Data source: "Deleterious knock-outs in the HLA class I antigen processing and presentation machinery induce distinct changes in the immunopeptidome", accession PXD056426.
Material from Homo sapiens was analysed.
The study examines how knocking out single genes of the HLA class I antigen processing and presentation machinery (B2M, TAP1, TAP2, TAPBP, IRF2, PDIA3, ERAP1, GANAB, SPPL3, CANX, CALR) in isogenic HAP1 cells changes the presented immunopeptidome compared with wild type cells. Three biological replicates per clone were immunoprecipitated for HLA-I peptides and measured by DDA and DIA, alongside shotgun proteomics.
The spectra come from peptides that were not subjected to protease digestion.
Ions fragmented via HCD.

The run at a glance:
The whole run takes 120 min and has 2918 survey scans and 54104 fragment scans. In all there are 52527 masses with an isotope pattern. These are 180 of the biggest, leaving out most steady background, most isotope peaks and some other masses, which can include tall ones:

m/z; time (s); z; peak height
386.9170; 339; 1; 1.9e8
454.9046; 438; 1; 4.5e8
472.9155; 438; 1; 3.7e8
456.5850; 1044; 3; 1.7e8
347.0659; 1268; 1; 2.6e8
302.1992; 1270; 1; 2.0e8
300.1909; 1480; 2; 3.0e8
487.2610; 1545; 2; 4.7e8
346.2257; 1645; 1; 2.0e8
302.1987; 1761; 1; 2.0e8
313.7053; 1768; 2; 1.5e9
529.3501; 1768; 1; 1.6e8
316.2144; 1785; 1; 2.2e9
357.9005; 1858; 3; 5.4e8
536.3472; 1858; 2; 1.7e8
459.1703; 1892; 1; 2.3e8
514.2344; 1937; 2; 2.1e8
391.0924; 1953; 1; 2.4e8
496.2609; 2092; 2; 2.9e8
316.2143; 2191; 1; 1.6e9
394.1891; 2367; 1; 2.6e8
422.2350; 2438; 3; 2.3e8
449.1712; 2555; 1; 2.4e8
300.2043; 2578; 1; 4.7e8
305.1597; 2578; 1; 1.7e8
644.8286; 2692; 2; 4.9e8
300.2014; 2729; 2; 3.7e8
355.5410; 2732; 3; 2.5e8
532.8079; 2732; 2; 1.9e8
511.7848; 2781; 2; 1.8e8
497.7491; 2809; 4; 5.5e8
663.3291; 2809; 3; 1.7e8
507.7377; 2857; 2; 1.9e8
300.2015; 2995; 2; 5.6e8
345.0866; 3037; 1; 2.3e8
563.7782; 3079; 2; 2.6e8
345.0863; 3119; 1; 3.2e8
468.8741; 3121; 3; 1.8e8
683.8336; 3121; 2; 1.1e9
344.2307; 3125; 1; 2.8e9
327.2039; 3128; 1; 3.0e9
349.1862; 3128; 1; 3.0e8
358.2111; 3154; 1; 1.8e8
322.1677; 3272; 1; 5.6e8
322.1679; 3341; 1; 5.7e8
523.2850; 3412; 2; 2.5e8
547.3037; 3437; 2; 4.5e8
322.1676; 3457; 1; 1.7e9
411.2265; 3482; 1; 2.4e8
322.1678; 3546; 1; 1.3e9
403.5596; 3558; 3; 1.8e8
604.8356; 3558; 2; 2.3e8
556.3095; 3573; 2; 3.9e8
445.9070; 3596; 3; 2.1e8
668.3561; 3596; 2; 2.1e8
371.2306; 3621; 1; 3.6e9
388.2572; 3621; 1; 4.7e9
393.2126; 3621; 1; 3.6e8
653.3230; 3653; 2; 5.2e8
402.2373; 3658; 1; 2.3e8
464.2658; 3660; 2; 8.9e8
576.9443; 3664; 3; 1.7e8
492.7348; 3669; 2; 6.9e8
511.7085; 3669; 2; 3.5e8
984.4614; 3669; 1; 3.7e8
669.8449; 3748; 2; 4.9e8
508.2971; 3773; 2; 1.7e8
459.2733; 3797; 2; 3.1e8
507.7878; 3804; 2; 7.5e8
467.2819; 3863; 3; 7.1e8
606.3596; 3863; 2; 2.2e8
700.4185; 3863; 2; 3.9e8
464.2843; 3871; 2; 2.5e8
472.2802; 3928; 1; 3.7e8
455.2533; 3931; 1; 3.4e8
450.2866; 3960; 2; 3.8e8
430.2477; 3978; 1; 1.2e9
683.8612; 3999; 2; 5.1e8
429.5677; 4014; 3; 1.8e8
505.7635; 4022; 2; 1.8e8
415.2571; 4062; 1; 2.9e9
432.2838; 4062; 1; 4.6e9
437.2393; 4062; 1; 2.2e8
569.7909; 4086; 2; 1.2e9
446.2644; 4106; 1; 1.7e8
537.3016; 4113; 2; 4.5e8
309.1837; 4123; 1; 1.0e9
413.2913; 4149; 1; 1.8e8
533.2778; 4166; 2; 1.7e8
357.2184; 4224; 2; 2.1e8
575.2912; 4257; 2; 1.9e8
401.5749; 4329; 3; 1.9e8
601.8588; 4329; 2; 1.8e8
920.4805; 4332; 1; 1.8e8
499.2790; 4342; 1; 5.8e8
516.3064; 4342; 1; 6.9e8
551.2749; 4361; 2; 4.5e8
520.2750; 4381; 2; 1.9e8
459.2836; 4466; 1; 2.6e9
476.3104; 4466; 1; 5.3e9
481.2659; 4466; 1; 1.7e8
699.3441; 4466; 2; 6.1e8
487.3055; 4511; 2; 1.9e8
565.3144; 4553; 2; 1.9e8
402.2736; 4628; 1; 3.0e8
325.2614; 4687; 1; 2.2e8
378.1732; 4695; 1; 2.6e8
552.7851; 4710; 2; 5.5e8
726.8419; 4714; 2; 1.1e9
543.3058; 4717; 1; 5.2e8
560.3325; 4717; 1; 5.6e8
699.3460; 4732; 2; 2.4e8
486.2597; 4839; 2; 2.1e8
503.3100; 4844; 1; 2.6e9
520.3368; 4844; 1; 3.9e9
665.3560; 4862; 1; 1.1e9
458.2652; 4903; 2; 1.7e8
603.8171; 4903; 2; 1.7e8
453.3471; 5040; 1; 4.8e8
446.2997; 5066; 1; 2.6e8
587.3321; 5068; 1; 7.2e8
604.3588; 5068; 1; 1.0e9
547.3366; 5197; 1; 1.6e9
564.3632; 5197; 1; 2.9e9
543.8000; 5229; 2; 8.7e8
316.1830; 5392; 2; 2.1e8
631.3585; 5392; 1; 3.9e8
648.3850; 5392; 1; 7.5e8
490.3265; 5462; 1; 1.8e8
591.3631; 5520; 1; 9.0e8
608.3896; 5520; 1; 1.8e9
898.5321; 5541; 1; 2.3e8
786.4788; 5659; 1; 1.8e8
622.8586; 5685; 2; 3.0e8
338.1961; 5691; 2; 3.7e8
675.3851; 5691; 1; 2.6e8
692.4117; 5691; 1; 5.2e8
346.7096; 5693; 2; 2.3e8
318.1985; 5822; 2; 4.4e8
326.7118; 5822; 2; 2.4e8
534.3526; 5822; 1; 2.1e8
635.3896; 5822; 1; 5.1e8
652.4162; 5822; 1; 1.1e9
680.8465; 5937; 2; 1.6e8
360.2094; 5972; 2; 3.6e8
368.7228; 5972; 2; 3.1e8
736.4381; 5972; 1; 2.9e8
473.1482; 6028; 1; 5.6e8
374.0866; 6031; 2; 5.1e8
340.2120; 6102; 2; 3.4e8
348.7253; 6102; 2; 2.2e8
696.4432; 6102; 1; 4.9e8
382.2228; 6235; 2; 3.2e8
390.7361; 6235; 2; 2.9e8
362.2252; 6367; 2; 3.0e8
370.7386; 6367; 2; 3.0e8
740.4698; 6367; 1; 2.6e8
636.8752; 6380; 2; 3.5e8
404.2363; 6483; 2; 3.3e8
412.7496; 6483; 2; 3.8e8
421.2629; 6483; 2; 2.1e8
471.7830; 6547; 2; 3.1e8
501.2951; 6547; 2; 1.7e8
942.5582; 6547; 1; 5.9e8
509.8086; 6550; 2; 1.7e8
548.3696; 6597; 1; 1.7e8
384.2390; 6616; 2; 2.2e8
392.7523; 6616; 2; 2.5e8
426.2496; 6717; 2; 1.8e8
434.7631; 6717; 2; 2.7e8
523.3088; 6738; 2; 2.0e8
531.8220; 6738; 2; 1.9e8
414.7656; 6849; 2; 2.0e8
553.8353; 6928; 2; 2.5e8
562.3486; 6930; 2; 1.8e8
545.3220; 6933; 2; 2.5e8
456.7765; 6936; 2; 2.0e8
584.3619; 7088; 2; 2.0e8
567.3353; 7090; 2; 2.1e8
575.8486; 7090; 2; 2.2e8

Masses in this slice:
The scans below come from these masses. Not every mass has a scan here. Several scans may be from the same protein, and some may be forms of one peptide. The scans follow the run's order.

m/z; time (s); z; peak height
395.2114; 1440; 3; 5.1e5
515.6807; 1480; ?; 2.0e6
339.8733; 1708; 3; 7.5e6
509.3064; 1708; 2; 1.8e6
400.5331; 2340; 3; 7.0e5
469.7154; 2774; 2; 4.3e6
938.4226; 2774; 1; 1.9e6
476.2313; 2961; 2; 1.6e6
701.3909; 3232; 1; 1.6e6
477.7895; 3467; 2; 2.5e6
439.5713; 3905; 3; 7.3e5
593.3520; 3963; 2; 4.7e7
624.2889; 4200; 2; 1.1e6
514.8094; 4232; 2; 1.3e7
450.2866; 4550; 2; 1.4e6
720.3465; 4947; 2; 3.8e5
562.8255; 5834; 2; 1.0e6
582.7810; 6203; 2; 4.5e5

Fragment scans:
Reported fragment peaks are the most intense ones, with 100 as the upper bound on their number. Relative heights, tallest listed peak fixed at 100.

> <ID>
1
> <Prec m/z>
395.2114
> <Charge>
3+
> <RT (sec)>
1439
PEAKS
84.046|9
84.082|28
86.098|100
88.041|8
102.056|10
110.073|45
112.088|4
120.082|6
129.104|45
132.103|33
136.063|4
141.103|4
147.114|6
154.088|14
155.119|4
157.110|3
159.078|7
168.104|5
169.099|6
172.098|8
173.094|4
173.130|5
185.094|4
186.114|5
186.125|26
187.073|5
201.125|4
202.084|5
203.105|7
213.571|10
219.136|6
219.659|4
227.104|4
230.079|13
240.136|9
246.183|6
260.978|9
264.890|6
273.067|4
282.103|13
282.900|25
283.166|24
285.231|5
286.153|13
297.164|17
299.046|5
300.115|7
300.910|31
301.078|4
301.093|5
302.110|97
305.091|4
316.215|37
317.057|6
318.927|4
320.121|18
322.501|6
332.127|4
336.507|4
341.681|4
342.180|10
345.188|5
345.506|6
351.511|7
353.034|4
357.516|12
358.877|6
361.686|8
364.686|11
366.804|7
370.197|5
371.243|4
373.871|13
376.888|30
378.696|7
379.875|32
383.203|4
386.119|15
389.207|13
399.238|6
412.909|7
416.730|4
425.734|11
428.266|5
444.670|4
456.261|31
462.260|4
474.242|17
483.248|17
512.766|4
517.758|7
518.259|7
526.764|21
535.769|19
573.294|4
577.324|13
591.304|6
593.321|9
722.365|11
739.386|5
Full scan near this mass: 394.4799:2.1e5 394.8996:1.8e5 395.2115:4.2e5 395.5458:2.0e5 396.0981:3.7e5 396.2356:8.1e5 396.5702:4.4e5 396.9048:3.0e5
Labelled peaks:
132.103 y1
219.136 y2
462.260 y4
591.304 y5
364.686 y6++
286.153 b2
399.238 b3
456.261 b4
593.321 b5
297.164 b5++
722.365 b6
361.686 b6++
425.734 b7++
483.248 b8++
526.764 b9++
201.125 y2-H2O
573.294 y5-H2O
416.730 b7-H2O++
474.242 b8-H2O++
517.758 b9-H2O++
371.243 a3
428.266 a4
389.207 precursor-H2O+++
84.046 Imm-E-H2O
84.082 Imm-K-NH3
86.098 Imm-L/I
88.041 Imm-D
102.056 Imm-E
110.073 Imm-H
112.088 Imm-R-NH3
518.259 b9-H2O++ 13C
Proposed peptide: RELGHEKDSL [firm, 99%]
Protein: Liprin-alpha-3 (PPFIA3, O75145)

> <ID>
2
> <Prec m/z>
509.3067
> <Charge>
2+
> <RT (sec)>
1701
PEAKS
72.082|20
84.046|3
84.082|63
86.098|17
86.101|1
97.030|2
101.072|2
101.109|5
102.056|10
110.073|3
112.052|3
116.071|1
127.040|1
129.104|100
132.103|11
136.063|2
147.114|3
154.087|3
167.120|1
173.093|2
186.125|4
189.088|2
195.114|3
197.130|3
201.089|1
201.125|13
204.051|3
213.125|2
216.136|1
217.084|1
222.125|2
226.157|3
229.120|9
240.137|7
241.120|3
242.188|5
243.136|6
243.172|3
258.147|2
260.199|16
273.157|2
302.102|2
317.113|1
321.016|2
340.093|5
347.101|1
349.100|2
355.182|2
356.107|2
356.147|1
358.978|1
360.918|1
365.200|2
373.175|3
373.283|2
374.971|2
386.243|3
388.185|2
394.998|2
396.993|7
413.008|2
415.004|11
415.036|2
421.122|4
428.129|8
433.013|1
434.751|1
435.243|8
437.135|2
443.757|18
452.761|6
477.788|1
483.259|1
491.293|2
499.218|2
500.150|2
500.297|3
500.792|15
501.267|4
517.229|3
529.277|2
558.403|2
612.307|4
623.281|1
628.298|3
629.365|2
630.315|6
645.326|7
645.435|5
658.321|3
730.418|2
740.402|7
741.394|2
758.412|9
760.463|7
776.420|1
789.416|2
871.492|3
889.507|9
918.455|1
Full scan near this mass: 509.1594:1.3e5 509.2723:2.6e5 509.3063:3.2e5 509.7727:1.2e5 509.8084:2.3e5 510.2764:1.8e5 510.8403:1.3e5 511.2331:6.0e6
Labelled peaks:
132.103 y1
260.199 y2
373.283 y3
558.403 y5
645.435 y6
760.463 y7
889.507 y8
258.147 b2
373.175 b3
517.229 b5
645.326 b6
758.412 b7
443.757 b8++
242.188 y2-H2O
243.172 y2-NH3
871.492 y8-H2O
240.137 b2-H2O
241.120 b2-NH3
356.147 b3-NH3
499.218 b5-H2O
628.298 b6-NH3
740.402 b7-H2O
434.751 b8-H2O++
435.243 b8-NH3++
101.109 a1
730.418 a7
500.297 precursor-H2O++
500.792 precursor-NH3++
273.157 int(SGK)
386.243 int(SGKI)
388.185 int(DSGK)
84.046 Imm-E-H2O
84.082 Imm-K-NH3
86.098 Imm-L/I
102.056 Imm-E
741.394 b7-H2O 13C
Proposed peptide: KEDSGKIKL [firm, 99%]
Protein: Zinc finger protein AEBP2 (AEBP2, Q6ZN18)

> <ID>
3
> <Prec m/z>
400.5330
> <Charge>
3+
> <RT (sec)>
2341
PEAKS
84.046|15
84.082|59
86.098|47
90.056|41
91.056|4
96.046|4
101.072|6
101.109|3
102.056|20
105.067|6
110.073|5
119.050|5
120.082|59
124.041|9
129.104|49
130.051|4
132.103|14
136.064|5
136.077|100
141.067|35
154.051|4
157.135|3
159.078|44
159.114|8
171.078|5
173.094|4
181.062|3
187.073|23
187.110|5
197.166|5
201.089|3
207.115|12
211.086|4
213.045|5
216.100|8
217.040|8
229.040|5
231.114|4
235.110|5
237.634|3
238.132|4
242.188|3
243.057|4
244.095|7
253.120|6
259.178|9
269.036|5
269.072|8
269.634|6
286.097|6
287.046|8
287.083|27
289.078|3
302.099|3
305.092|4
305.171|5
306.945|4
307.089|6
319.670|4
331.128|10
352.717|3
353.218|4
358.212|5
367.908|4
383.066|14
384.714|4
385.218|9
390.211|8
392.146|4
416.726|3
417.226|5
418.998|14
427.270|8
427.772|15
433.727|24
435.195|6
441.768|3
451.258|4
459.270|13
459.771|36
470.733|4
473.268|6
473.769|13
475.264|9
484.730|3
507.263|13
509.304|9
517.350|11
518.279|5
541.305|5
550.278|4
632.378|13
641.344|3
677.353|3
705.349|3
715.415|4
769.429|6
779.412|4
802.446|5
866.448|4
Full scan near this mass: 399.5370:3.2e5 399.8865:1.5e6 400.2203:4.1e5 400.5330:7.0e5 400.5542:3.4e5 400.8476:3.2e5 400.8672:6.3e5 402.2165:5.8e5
Labelled peaks:
517.350 y4
259.178 y4++
632.378 y5
779.412 y6
390.211 y6++
866.448 y7
433.727 y7++
507.263 y8++
187.073 b2
129.104 y1-H2O
715.415 y6-CH4SO
358.212 y6-CH4SO++
802.446 y7-CH4SO
475.264 y8-CH4SO++
159.078 a2
385.218 int(DLR)
84.046 Imm-E-H2O
84.082 Imm-K-NH3
86.098 Imm-L/I
101.109 Imm-K
102.056 Imm-E
120.082 Imm-F
Proposed peptide: GEFSM[+15.9949]DLRTK [firm, 99%]
Protein: Profilin-1 (PFN1, P07737)

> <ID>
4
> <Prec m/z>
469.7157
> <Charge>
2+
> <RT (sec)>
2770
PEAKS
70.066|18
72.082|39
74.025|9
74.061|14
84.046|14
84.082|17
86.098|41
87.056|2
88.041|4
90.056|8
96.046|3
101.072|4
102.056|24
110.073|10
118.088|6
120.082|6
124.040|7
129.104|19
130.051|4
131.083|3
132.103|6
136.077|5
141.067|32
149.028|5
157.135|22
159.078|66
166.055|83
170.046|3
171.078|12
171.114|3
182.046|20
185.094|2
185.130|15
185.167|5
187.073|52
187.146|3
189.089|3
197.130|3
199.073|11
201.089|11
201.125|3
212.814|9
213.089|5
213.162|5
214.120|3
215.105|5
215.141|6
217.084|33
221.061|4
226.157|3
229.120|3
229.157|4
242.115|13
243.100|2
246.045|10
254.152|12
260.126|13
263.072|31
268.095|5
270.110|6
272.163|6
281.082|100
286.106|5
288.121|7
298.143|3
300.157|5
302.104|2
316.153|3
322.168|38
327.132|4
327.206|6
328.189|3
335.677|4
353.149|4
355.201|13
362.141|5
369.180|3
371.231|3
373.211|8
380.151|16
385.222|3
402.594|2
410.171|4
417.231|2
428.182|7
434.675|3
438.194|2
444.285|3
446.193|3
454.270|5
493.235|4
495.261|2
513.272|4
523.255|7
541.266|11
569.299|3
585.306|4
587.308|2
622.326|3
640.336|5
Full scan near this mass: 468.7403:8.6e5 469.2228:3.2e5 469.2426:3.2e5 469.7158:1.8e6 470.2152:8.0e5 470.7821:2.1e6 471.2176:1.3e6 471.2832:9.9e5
Labelled peaks:
166.055 y1
281.082 y2
380.151 y3
493.235 y4
187.073 b2
288.121 b3
446.193 b5
217.084 y2-CH4SO
263.072 y2-H2O
316.153 y3-CH4SO
362.141 y3-H2O
587.308 y6-CH4SO
270.110 b3-H2O
327.132 b4-H2O
428.182 b5-H2O
541.266 b6-H2O
640.336 b7-H2O
159.078 a2
260.126 a3
185.167 int(LV-CO)
187.146 int(TL-CO)
197.130 int(TL-H2O)
213.162 int(LV)
215.105 int(VD)
215.141 int(TL)
254.152 int(GTL-H2O)
272.163 int(GTL)
328.189 int(LVD)
371.231 int(GTLV)
373.211 int(TGTL)
72.082 Imm-V
74.061 Imm-T
84.046 Imm-E-H2O
86.098 Imm-L/I
88.041 Imm-D
102.056 Imm-E
Proposed peptide: GETGTLVDM[+15.9949] [firm, 99%]
Protein: T-complex protein 1 subunit gamma (CCT3, P49368)

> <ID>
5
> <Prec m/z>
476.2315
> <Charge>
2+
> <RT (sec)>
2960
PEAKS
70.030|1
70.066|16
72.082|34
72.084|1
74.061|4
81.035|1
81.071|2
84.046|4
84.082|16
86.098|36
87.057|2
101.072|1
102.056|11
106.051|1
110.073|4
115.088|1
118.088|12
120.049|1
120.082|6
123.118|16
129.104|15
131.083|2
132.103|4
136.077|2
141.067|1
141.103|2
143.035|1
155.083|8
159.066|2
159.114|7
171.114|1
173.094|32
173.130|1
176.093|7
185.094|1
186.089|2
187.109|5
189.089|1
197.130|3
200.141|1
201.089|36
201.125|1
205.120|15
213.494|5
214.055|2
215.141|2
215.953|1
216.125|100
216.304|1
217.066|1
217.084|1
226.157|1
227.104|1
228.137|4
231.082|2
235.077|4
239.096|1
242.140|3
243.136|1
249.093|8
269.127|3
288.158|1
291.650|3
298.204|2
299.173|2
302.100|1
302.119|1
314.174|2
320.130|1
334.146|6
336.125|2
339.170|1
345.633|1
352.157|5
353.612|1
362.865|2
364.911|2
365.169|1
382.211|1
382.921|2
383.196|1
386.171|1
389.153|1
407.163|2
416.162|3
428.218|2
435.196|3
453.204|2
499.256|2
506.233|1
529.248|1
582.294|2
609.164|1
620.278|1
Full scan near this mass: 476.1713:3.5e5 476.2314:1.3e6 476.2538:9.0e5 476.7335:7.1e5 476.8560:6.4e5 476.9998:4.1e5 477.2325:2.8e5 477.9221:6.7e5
Labelled peaks:
118.088 y1
205.120 y2
352.157 y3
453.204 y4
201.089 b2
314.174 b3
428.218 b4
499.256 b5
187.109 y2-H2O
288.158 y3-CH4SO
334.146 y3-H2O
435.196 y4-H2O
506.233 y5-H2O
620.278 y6-H2O
582.294 b6-H2O
173.094 a2
299.173 int(INA)
302.119 int(ATM[+15.9949]-H2O)
320.130 int(ATM[+15.9949])
336.125 int(TM[+15.9949]S)
407.163 int(ATM[+15.9949]S)
72.082 Imm-V
74.061 Imm-T
84.046 Imm-E-H2O
86.098 Imm-L/I
87.057 Imm-N
102.056 Imm-E
Proposed peptide: AEINATM[+15.9949]SV [firm, 99%]
Protein: Septin-11 (SEPTIN11, Q9NVA2)

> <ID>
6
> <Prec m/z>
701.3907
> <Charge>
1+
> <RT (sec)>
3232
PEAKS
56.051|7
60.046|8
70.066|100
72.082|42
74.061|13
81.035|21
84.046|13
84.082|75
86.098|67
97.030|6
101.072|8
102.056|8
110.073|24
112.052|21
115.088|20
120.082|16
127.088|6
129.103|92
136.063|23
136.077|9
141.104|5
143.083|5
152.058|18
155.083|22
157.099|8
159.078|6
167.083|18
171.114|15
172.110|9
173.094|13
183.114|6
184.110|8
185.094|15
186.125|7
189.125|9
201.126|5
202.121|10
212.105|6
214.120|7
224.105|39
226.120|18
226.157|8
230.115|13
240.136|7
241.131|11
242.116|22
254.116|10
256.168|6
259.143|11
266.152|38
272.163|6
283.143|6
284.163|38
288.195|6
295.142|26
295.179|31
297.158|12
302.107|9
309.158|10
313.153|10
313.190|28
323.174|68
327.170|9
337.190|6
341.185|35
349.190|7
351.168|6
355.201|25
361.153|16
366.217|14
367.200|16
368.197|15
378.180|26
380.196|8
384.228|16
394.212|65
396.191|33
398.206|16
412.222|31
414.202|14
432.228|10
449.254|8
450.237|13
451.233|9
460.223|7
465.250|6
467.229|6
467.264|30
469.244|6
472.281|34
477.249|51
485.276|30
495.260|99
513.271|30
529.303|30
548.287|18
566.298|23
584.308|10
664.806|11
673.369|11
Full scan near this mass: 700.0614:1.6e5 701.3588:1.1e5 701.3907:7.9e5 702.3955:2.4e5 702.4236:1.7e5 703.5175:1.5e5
Labelled peaks:
189.125 y2
288.195 y3
472.281 y5
529.303 y6
173.094 b2
230.115 b3
327.170 b4
414.202 b5
513.271 b6
584.308 b7
171.114 y2-H2O
309.158 b4-H2O
396.191 b5-H2O
495.260 b6-H2O
566.298 b7-H2O
74.061 a1
202.121 a3
485.276 a6
224.105 int(GPS-H2O)
226.120 int(AGP)
242.116 int(GPS)
266.152 int(PSV-H2O)
284.163 int(PSV)
313.153 int(AGPS)
341.185 int(GPSV)
355.201 int(PSVA)
60.046 Imm-S
70.066 Imm-P
72.082 Imm-V
Proposed peptide: TAGPSVAV [good, 95%]
Protein: Clathrin heavy chain 1 (CLTC, Q00610)

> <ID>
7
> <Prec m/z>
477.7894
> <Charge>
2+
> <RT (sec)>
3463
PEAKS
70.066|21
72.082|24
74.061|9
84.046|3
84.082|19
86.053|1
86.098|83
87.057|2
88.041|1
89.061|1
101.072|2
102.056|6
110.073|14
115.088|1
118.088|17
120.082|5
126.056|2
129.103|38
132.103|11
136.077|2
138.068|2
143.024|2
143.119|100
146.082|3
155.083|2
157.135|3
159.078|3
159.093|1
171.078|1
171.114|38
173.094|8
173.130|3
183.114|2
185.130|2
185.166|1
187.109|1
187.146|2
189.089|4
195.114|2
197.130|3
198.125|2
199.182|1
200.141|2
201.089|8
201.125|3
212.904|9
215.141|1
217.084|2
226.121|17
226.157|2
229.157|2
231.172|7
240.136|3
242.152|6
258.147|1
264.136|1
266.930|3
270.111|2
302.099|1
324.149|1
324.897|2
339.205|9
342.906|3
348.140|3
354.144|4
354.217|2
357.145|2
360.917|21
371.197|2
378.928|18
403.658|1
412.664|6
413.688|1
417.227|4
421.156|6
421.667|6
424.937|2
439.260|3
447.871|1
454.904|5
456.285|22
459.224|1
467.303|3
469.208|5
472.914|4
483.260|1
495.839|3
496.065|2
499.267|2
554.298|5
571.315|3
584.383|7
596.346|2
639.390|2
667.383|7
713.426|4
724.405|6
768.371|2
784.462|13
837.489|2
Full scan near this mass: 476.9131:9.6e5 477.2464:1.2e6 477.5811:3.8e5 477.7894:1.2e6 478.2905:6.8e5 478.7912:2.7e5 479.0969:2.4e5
Labelled peaks:
118.088 y1
231.172 y2
456.285 y4
584.383 y5
713.426 y6
784.462 y7
171.114 b2
242.152 b3
371.197 b4
596.346 b6
724.405 b7
837.489 b8
439.260 y4-NH3
143.119 a2
157.135 int(LA-CO)
173.094 int(AE-CO)
185.130 int(LA)
198.125 int(PQ-CO)
201.089 int(AE)
226.121 int(PQ)
226.157 int(KP)
240.136 int(EK-H2O)
258.147 int(EK)
339.205 int(PQL)
354.217 int(KPQ)
467.303 int(KPQL)
483.260 int(EKPQ)
70.066 Imm-P
72.082 Imm-V
84.046 Imm-E-H2O
84.082 Imm-K-NH3
86.098 Imm-L/I
101.072 Imm-Q
102.056 Imm-E
Proposed peptide: GLAEKPQLV [firm, 98%]
Protein: Synaptojanin-1 (SYNJ1, O43426)

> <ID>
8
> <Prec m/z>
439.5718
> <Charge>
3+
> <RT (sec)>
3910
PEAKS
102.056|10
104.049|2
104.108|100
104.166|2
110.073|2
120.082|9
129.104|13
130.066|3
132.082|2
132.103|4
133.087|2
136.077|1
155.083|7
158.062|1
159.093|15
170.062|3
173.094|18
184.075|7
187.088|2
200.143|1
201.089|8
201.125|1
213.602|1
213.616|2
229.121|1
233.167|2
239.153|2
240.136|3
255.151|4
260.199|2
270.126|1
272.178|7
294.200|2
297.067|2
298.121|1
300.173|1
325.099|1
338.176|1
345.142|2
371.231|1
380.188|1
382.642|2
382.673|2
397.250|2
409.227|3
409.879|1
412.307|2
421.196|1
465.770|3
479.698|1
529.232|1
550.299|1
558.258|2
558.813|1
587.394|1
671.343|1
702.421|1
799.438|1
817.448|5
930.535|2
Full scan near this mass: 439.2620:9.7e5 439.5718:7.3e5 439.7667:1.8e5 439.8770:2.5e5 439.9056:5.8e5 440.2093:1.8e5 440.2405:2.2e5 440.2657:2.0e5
Labelled peaks:
132.103 y1
260.199 y2
587.394 y5
294.200 y5++
702.421 y6
817.448 y7
409.227 y7++
930.535 y8
465.770 y8++
558.813 y9++
201.089 b2
371.231 y3-NH3
799.438 y7-H2O
550.299 y9-NH3++
173.094 a2
102.056 Imm-E
159.093 Imm-W
Proposed peptide: AEWLDDAKQKL [firm, 99%]
Protein: Liprin-alpha-3 (PPFIA3, O75145)

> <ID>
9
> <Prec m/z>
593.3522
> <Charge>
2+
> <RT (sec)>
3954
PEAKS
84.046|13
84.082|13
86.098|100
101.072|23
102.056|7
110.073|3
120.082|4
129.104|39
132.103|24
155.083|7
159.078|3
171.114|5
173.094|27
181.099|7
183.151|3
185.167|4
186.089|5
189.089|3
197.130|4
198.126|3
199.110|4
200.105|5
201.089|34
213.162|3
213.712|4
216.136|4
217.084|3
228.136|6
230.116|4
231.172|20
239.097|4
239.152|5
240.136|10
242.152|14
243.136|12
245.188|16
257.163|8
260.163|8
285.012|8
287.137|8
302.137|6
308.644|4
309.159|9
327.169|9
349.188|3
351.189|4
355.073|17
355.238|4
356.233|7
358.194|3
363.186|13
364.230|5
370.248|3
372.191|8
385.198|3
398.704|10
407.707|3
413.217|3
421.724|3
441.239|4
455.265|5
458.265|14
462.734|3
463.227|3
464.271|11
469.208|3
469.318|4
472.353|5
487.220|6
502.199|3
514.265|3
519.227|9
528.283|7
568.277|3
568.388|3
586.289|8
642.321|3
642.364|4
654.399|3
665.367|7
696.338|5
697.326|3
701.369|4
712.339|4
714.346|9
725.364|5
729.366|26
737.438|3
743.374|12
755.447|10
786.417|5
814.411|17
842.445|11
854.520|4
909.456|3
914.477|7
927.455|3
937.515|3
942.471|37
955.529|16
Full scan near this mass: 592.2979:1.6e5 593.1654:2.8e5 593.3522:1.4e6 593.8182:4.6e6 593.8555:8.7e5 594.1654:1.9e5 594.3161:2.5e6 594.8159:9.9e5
Labelled peaks:
132.103 y1
231.172 y2
472.353 y4
201.089 b2
302.137 b3
487.220 b5
586.289 b6
714.346 b7
842.445 b8
421.724 b8++
955.529 b9
213.162 y2-H2O
469.208 b5-H2O
568.277 b6-H2O
696.338 b7-H2O
697.326 b7-NH3
937.515 b9-H2O
173.094 a2
287.137 int(TGQ)
356.233 int(VQK)
370.248 int(QKI)
413.217 int(GQVQ)
469.318 int(VQKI)
84.046 Imm-E-H2O
84.082 Imm-K-NH3
86.098 Imm-L/I
101.072 Imm-Q
102.056 Imm-E
Proposed peptide: AETGQVQKIVL [firm, 99%]
Protein: Clathrin heavy chain 1 (CLTC, Q00610)

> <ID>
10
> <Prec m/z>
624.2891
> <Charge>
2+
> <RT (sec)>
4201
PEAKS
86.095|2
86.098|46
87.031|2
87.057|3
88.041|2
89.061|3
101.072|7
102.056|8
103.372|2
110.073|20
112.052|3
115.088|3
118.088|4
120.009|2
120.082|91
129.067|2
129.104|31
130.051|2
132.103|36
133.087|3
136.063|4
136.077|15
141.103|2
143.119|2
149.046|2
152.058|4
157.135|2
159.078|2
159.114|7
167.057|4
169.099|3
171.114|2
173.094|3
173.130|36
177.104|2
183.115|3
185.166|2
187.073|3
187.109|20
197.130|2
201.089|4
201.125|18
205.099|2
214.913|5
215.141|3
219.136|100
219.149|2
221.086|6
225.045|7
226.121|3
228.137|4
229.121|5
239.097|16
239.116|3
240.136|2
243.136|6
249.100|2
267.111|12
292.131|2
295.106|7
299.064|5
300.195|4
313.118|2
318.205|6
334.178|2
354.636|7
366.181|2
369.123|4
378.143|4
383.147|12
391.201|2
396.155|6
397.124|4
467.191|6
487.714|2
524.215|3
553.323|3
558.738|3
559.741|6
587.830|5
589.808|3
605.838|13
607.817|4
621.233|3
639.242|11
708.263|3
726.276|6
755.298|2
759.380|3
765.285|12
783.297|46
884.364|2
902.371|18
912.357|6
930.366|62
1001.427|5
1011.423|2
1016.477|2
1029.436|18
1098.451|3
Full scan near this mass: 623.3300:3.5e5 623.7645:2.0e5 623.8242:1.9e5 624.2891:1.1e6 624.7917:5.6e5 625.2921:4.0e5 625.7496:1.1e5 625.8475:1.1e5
Labelled peaks:
132.103 y1
219.136 y2
318.205 y3
267.111 b2
396.155 b3
467.191 b4
524.215 b5
639.242 b6
726.276 b7
783.297 b8
930.366 b9
1029.436 b10
558.738 b11++
201.125 y2-H2O
300.195 y3-H2O
249.100 b2-H2O
378.143 b3-H2O
621.233 b6-H2O
708.263 b7-H2O
354.636 b7-H2O++
765.285 b8-H2O
383.147 b8-H2O++
912.357 b9-H2O
1011.423 b10-H2O
1098.451 b11-H2O
239.116 a2
755.298 a8
902.371 a9
101.072 int(AG-CO)
129.067 int(AG)
159.114 int(VS-CO)
169.099 int(VS-H2O)
173.094 int(EA-CO)
177.104 int(GF-CO)
187.109 int(VS)
201.089 int(EA)
205.099 int(GF)
292.131 int(SGF)
334.178 int(FVS)
391.201 int(SGFV)
86.098 Imm-L/I
88.041 Imm-D
102.056 Imm-E
110.073 Imm-H
120.082 Imm-F
Proposed peptide: HEEAGDSGFVSL [firm, 99%]
Protein: Peroxisome proliferator-activated receptor gamma coactivator-related protein 1 (PPRC1, Q5VV67)

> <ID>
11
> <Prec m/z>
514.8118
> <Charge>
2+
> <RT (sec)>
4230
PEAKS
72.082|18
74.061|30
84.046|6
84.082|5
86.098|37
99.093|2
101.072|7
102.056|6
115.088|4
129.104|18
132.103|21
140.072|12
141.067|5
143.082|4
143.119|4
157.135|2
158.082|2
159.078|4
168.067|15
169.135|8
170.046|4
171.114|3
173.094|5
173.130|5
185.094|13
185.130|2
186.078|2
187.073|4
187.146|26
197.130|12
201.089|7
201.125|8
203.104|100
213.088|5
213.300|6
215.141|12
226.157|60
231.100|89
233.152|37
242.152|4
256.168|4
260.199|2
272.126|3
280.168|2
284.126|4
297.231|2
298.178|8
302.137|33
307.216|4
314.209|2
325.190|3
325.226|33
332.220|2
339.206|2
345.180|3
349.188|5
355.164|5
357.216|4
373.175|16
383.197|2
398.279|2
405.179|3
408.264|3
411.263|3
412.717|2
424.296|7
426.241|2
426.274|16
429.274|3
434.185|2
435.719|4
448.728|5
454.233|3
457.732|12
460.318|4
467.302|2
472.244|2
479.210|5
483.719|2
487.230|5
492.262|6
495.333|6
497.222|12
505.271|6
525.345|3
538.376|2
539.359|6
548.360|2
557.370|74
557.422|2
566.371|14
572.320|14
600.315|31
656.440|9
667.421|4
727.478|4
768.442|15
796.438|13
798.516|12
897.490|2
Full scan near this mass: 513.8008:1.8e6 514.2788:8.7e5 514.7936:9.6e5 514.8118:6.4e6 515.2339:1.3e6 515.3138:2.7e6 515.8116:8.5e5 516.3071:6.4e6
Labelled peaks:
132.103 y1
233.152 y2
332.220 y3
460.318 y4
557.370 y5
656.440 y6
727.478 y7
798.516 y8
231.100 b2
302.137 b3
373.175 b4
472.244 b5
215.141 y2-H2O
314.209 y3-H2O
539.359 y5-H2O
213.088 b2-H2O
284.126 b3-H2O
355.164 b4-H2O
454.233 b5-H2O
74.061 a1
203.104 a2
345.180 a4
115.088 int(AA-CO)
143.082 int(AA)
143.119 int(AV-CO)
169.135 int(VP-CO)
171.114 int(AV)
173.094 int(EA-CO)
173.130 int(VT-CO)
197.130 int(VP)
201.089 int(EA)
201.125 int(VT)
226.157 int(PK)
242.152 int(AAV)
272.126 int(EAA)
325.226 int(VPK)
339.206 int(AAVP)
424.296 int(VPKV)
426.274 int(PKVT)
72.082 Imm-V
84.046 Imm-E-H2O
84.082 Imm-K-NH3
86.098 Imm-L/I
102.056 Imm-E
Proposed peptide: TEAAVPKVTL [good, 90%]
Protein: Peroxisome proliferator-activated receptor gamma coactivator-related protein 1 (PPRC1, Q5VV67)

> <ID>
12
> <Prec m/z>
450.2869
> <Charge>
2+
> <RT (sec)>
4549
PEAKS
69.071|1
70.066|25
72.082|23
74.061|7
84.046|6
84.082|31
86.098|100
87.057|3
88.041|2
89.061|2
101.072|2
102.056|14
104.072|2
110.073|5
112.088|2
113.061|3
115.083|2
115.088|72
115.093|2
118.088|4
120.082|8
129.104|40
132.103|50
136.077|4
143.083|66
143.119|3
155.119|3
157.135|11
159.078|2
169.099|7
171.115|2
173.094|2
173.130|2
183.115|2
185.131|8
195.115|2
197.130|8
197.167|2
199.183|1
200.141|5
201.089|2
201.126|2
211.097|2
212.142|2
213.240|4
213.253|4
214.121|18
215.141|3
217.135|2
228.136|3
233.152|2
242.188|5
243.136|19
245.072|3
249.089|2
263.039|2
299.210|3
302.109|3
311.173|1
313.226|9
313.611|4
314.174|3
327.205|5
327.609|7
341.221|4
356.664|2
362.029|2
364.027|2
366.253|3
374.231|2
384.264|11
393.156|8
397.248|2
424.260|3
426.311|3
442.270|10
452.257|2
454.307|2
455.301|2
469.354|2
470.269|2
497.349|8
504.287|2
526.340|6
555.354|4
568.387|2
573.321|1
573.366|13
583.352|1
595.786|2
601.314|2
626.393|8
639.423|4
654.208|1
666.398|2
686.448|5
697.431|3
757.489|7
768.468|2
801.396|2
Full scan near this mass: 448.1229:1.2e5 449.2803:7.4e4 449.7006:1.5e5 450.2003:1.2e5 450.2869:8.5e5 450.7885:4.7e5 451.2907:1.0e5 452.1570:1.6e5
Labelled peaks:
132.103 y1
374.231 y3
573.366 y5
686.448 y6
757.489 y7
143.083 b2
214.121 b3
327.205 b4
455.301 b5
526.340 b6
639.423 b7
768.468 b8
243.136 y2-H2O
555.354 y5-H2O
115.088 a2
299.210 a4
157.135 int(AI-CO)
185.131 int(AI)
200.141 int(KA)
242.188 int(IK)
313.226 int(AIK)
314.174 int(ALE)
384.264 int(AAIK)
426.311 int(IKAL)
442.270 int(KALE)
84.046 Imm-E-H2O
84.082 Imm-K-NH3
86.098 Imm-L/I
102.056 Imm-E
Proposed peptide: AAAIKALEL [firm, 99%]
Protein: Ubiquitin-protein ligase E3A (UBE3A, Q05086)

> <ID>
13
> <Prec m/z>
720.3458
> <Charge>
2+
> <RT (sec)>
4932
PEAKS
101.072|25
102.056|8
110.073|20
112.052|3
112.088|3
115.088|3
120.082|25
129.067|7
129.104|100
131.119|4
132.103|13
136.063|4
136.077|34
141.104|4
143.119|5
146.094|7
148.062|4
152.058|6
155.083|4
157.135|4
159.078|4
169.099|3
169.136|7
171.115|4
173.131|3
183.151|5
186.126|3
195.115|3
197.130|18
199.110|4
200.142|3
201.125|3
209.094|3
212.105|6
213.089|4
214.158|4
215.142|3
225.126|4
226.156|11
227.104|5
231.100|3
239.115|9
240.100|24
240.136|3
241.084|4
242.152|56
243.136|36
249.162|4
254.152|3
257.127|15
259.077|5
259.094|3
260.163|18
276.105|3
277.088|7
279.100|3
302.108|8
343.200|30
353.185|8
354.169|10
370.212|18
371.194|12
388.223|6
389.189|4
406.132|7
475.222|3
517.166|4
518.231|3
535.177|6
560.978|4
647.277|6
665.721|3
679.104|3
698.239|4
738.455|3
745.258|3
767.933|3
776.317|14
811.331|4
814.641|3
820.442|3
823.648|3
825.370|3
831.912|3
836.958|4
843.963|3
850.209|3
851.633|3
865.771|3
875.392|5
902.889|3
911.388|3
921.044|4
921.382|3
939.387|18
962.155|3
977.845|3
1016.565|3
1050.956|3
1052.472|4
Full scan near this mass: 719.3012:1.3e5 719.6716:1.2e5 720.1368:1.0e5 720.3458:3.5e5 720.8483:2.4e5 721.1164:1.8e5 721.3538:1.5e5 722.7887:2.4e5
Labelled peaks:
132.103 y1
260.163 y2
388.223 y3
242.152 b2
389.189 b3
518.231 b4
647.277 b5
776.317 b6
939.387 b7
1052.472 b8
243.136 y2-NH3
370.212 y3-H2O
371.194 y3-NH3
225.126 b2-NH3
875.392 b7-CH4SO
921.382 b7-H2O
214.158 a2
911.388 a7
406.132 int(M[+15.9949]EE)
535.177 int(M[+15.9949]EEE)
101.072 Imm-Q
102.056 Imm-E
136.077 Imm-Y
Proposed peptide: LQM[+15.9949]EEEYIQQL [firm, 99%]
Protein: T-complex protein 1 subunit gamma (CCT3, P49368)

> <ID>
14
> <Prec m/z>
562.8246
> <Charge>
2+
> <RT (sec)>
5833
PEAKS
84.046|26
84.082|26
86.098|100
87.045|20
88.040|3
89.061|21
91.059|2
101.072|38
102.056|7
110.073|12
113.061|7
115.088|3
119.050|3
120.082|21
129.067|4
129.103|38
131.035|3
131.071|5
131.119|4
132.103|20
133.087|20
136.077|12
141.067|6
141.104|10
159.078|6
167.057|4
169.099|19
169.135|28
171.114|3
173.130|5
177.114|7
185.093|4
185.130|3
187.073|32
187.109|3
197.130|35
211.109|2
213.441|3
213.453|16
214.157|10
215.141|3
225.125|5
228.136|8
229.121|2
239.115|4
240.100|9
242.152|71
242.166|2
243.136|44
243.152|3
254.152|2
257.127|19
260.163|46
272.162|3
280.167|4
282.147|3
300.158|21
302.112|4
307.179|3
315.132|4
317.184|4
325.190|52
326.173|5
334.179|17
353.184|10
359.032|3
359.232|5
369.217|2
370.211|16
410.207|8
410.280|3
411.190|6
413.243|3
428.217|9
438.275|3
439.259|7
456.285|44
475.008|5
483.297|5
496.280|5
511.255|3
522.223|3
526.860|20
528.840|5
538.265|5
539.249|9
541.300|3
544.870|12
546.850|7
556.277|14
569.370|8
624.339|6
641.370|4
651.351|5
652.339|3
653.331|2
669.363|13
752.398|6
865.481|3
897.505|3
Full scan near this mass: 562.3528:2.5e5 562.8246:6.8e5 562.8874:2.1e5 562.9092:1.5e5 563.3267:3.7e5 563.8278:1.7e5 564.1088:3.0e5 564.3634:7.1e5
Labelled peaks:
132.103 y1
260.163 y2
359.232 y3
456.285 y4
569.370 y5
187.073 b2
300.158 b3
428.217 b4
556.277 b5
669.363 b6
865.481 b8
242.152 y2-H2O
243.136 y2-NH3
438.275 y4-H2O
439.259 y4-NH3
282.147 b3-H2O
410.207 b4-H2O
411.190 b4-NH3
538.265 b5-H2O
539.249 b5-NH3
651.351 b6-H2O
652.339 b6-NH3
159.078 a2
272.162 a3
641.370 a6
325.190 int(PVQ)
370.211 int(IQQ)
483.297 int(IQQI)
84.046 Imm-E-H2O
86.098 Imm-L/I
101.072 Imm-Q
102.056 Imm-E
243.152 y2-H2O 13C
Proposed peptide: GEIQQIPVQL [firm, 99%]
Protein: Nuclear transcription factor Y subunit gamma (NFYC, Q13952)

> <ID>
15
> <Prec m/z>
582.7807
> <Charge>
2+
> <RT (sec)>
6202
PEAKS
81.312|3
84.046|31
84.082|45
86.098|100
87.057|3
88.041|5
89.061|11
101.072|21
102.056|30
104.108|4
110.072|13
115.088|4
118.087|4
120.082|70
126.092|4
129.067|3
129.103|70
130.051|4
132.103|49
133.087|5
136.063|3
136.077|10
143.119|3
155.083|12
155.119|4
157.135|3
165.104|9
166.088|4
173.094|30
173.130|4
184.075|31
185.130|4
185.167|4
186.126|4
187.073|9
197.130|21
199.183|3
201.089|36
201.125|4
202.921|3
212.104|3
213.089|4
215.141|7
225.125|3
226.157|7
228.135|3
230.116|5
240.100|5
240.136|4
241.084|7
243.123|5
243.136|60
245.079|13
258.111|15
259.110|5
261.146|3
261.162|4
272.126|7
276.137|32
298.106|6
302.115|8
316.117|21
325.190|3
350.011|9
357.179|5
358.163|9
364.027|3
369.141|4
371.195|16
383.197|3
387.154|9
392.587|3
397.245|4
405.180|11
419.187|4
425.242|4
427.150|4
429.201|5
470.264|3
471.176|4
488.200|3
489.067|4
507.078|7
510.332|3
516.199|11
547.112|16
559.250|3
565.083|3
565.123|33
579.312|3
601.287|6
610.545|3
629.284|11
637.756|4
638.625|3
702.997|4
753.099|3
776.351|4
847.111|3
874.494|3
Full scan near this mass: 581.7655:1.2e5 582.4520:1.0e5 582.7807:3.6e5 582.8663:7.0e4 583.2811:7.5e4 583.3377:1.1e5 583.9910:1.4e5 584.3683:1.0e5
Labelled peaks:
132.103 y1
261.146 y2
201.089 b2
272.126 b3
387.154 b4
516.199 b5
629.284 b6
776.351 b7
243.136 y2-H2O
371.195 y3-H2O
369.141 b4-H2O
173.094 a2
488.200 a5
601.287 a6
298.106 int(EAD-H2O)
316.117 int(EAD)
358.163 int(DEI)
405.180 int(FQE)
429.201 int(ADEI)
84.046 Imm-E-H2O
86.098 Imm-L/I
88.041 Imm-D
101.072 Imm-Q
102.056 Imm-E
120.082 Imm-F
Proposed peptide: AEADEIFQEL [firm, 99%]
Protein: DNA oxidative demethylase ALKBH2 (ALKBH2, Q6NS38)

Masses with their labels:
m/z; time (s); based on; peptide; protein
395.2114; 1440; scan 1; RELGHEKDSL; PPFIA3
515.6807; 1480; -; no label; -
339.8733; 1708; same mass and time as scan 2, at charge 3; KEDSGKIKL; AEBP2
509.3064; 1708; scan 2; KEDSGKIKL; AEBP2
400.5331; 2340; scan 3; GEFSM[+15.9949]DLRTK; PFN1
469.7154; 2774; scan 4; GETGTLVDM[+15.9949]; CCT3
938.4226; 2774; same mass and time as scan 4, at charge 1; GETGTLVDM[+15.9949]; CCT3
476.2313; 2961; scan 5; AEINATM[+15.9949]SV; SEPTIN11
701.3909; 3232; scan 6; TAGPSVAV; CLTC
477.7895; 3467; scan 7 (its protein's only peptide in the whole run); GLAEKPQLV; SYNJ1 (rests on one peptide)
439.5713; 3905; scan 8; AEWLDDAKQKL; PPFIA3
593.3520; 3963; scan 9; AETGQVQKIVL; CLTC
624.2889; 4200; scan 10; HEEAGDSGFVSL; PPRC1
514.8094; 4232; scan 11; TEAAVPKVTL; PPRC1
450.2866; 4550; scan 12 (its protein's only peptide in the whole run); AAAIKALEL; UBE3A (rests on one peptide)
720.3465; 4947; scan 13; LQM[+15.9949]EEEYIQQL; CCT3
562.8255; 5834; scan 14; GEIQQIPVQL; NFYC
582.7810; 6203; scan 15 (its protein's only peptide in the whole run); AEADEIFQEL; ALKBH2 (rests on one peptide)

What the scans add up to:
- Scans 1 and 8: 2 peptides of Liprin-alpha-3 (PPFIA3, O75145). These scans cover residues 61-70 and 351-361 of its 1194 residues.
- Scans 4 and 13: 2 peptides of T-complex protein 1 subunit gamma (CCT3, P49368). These scans cover residues 268-278 and 482-490 of its 545 residues.
- Scans 6 and 9: 2 peptides of Clathrin heavy chain 1 (CLTC, Q00610). These scans cover residues 493-503 and 1642-1649 of its 1675 residues.
- Scans 10 and 11: 2 peptides of Peroxisome proliferator-activated receptor gamma coactivator-related protein 1 (PPRC1, Q5VV67). These scans cover residues 55-66 and 398-407 of its 1664 residues.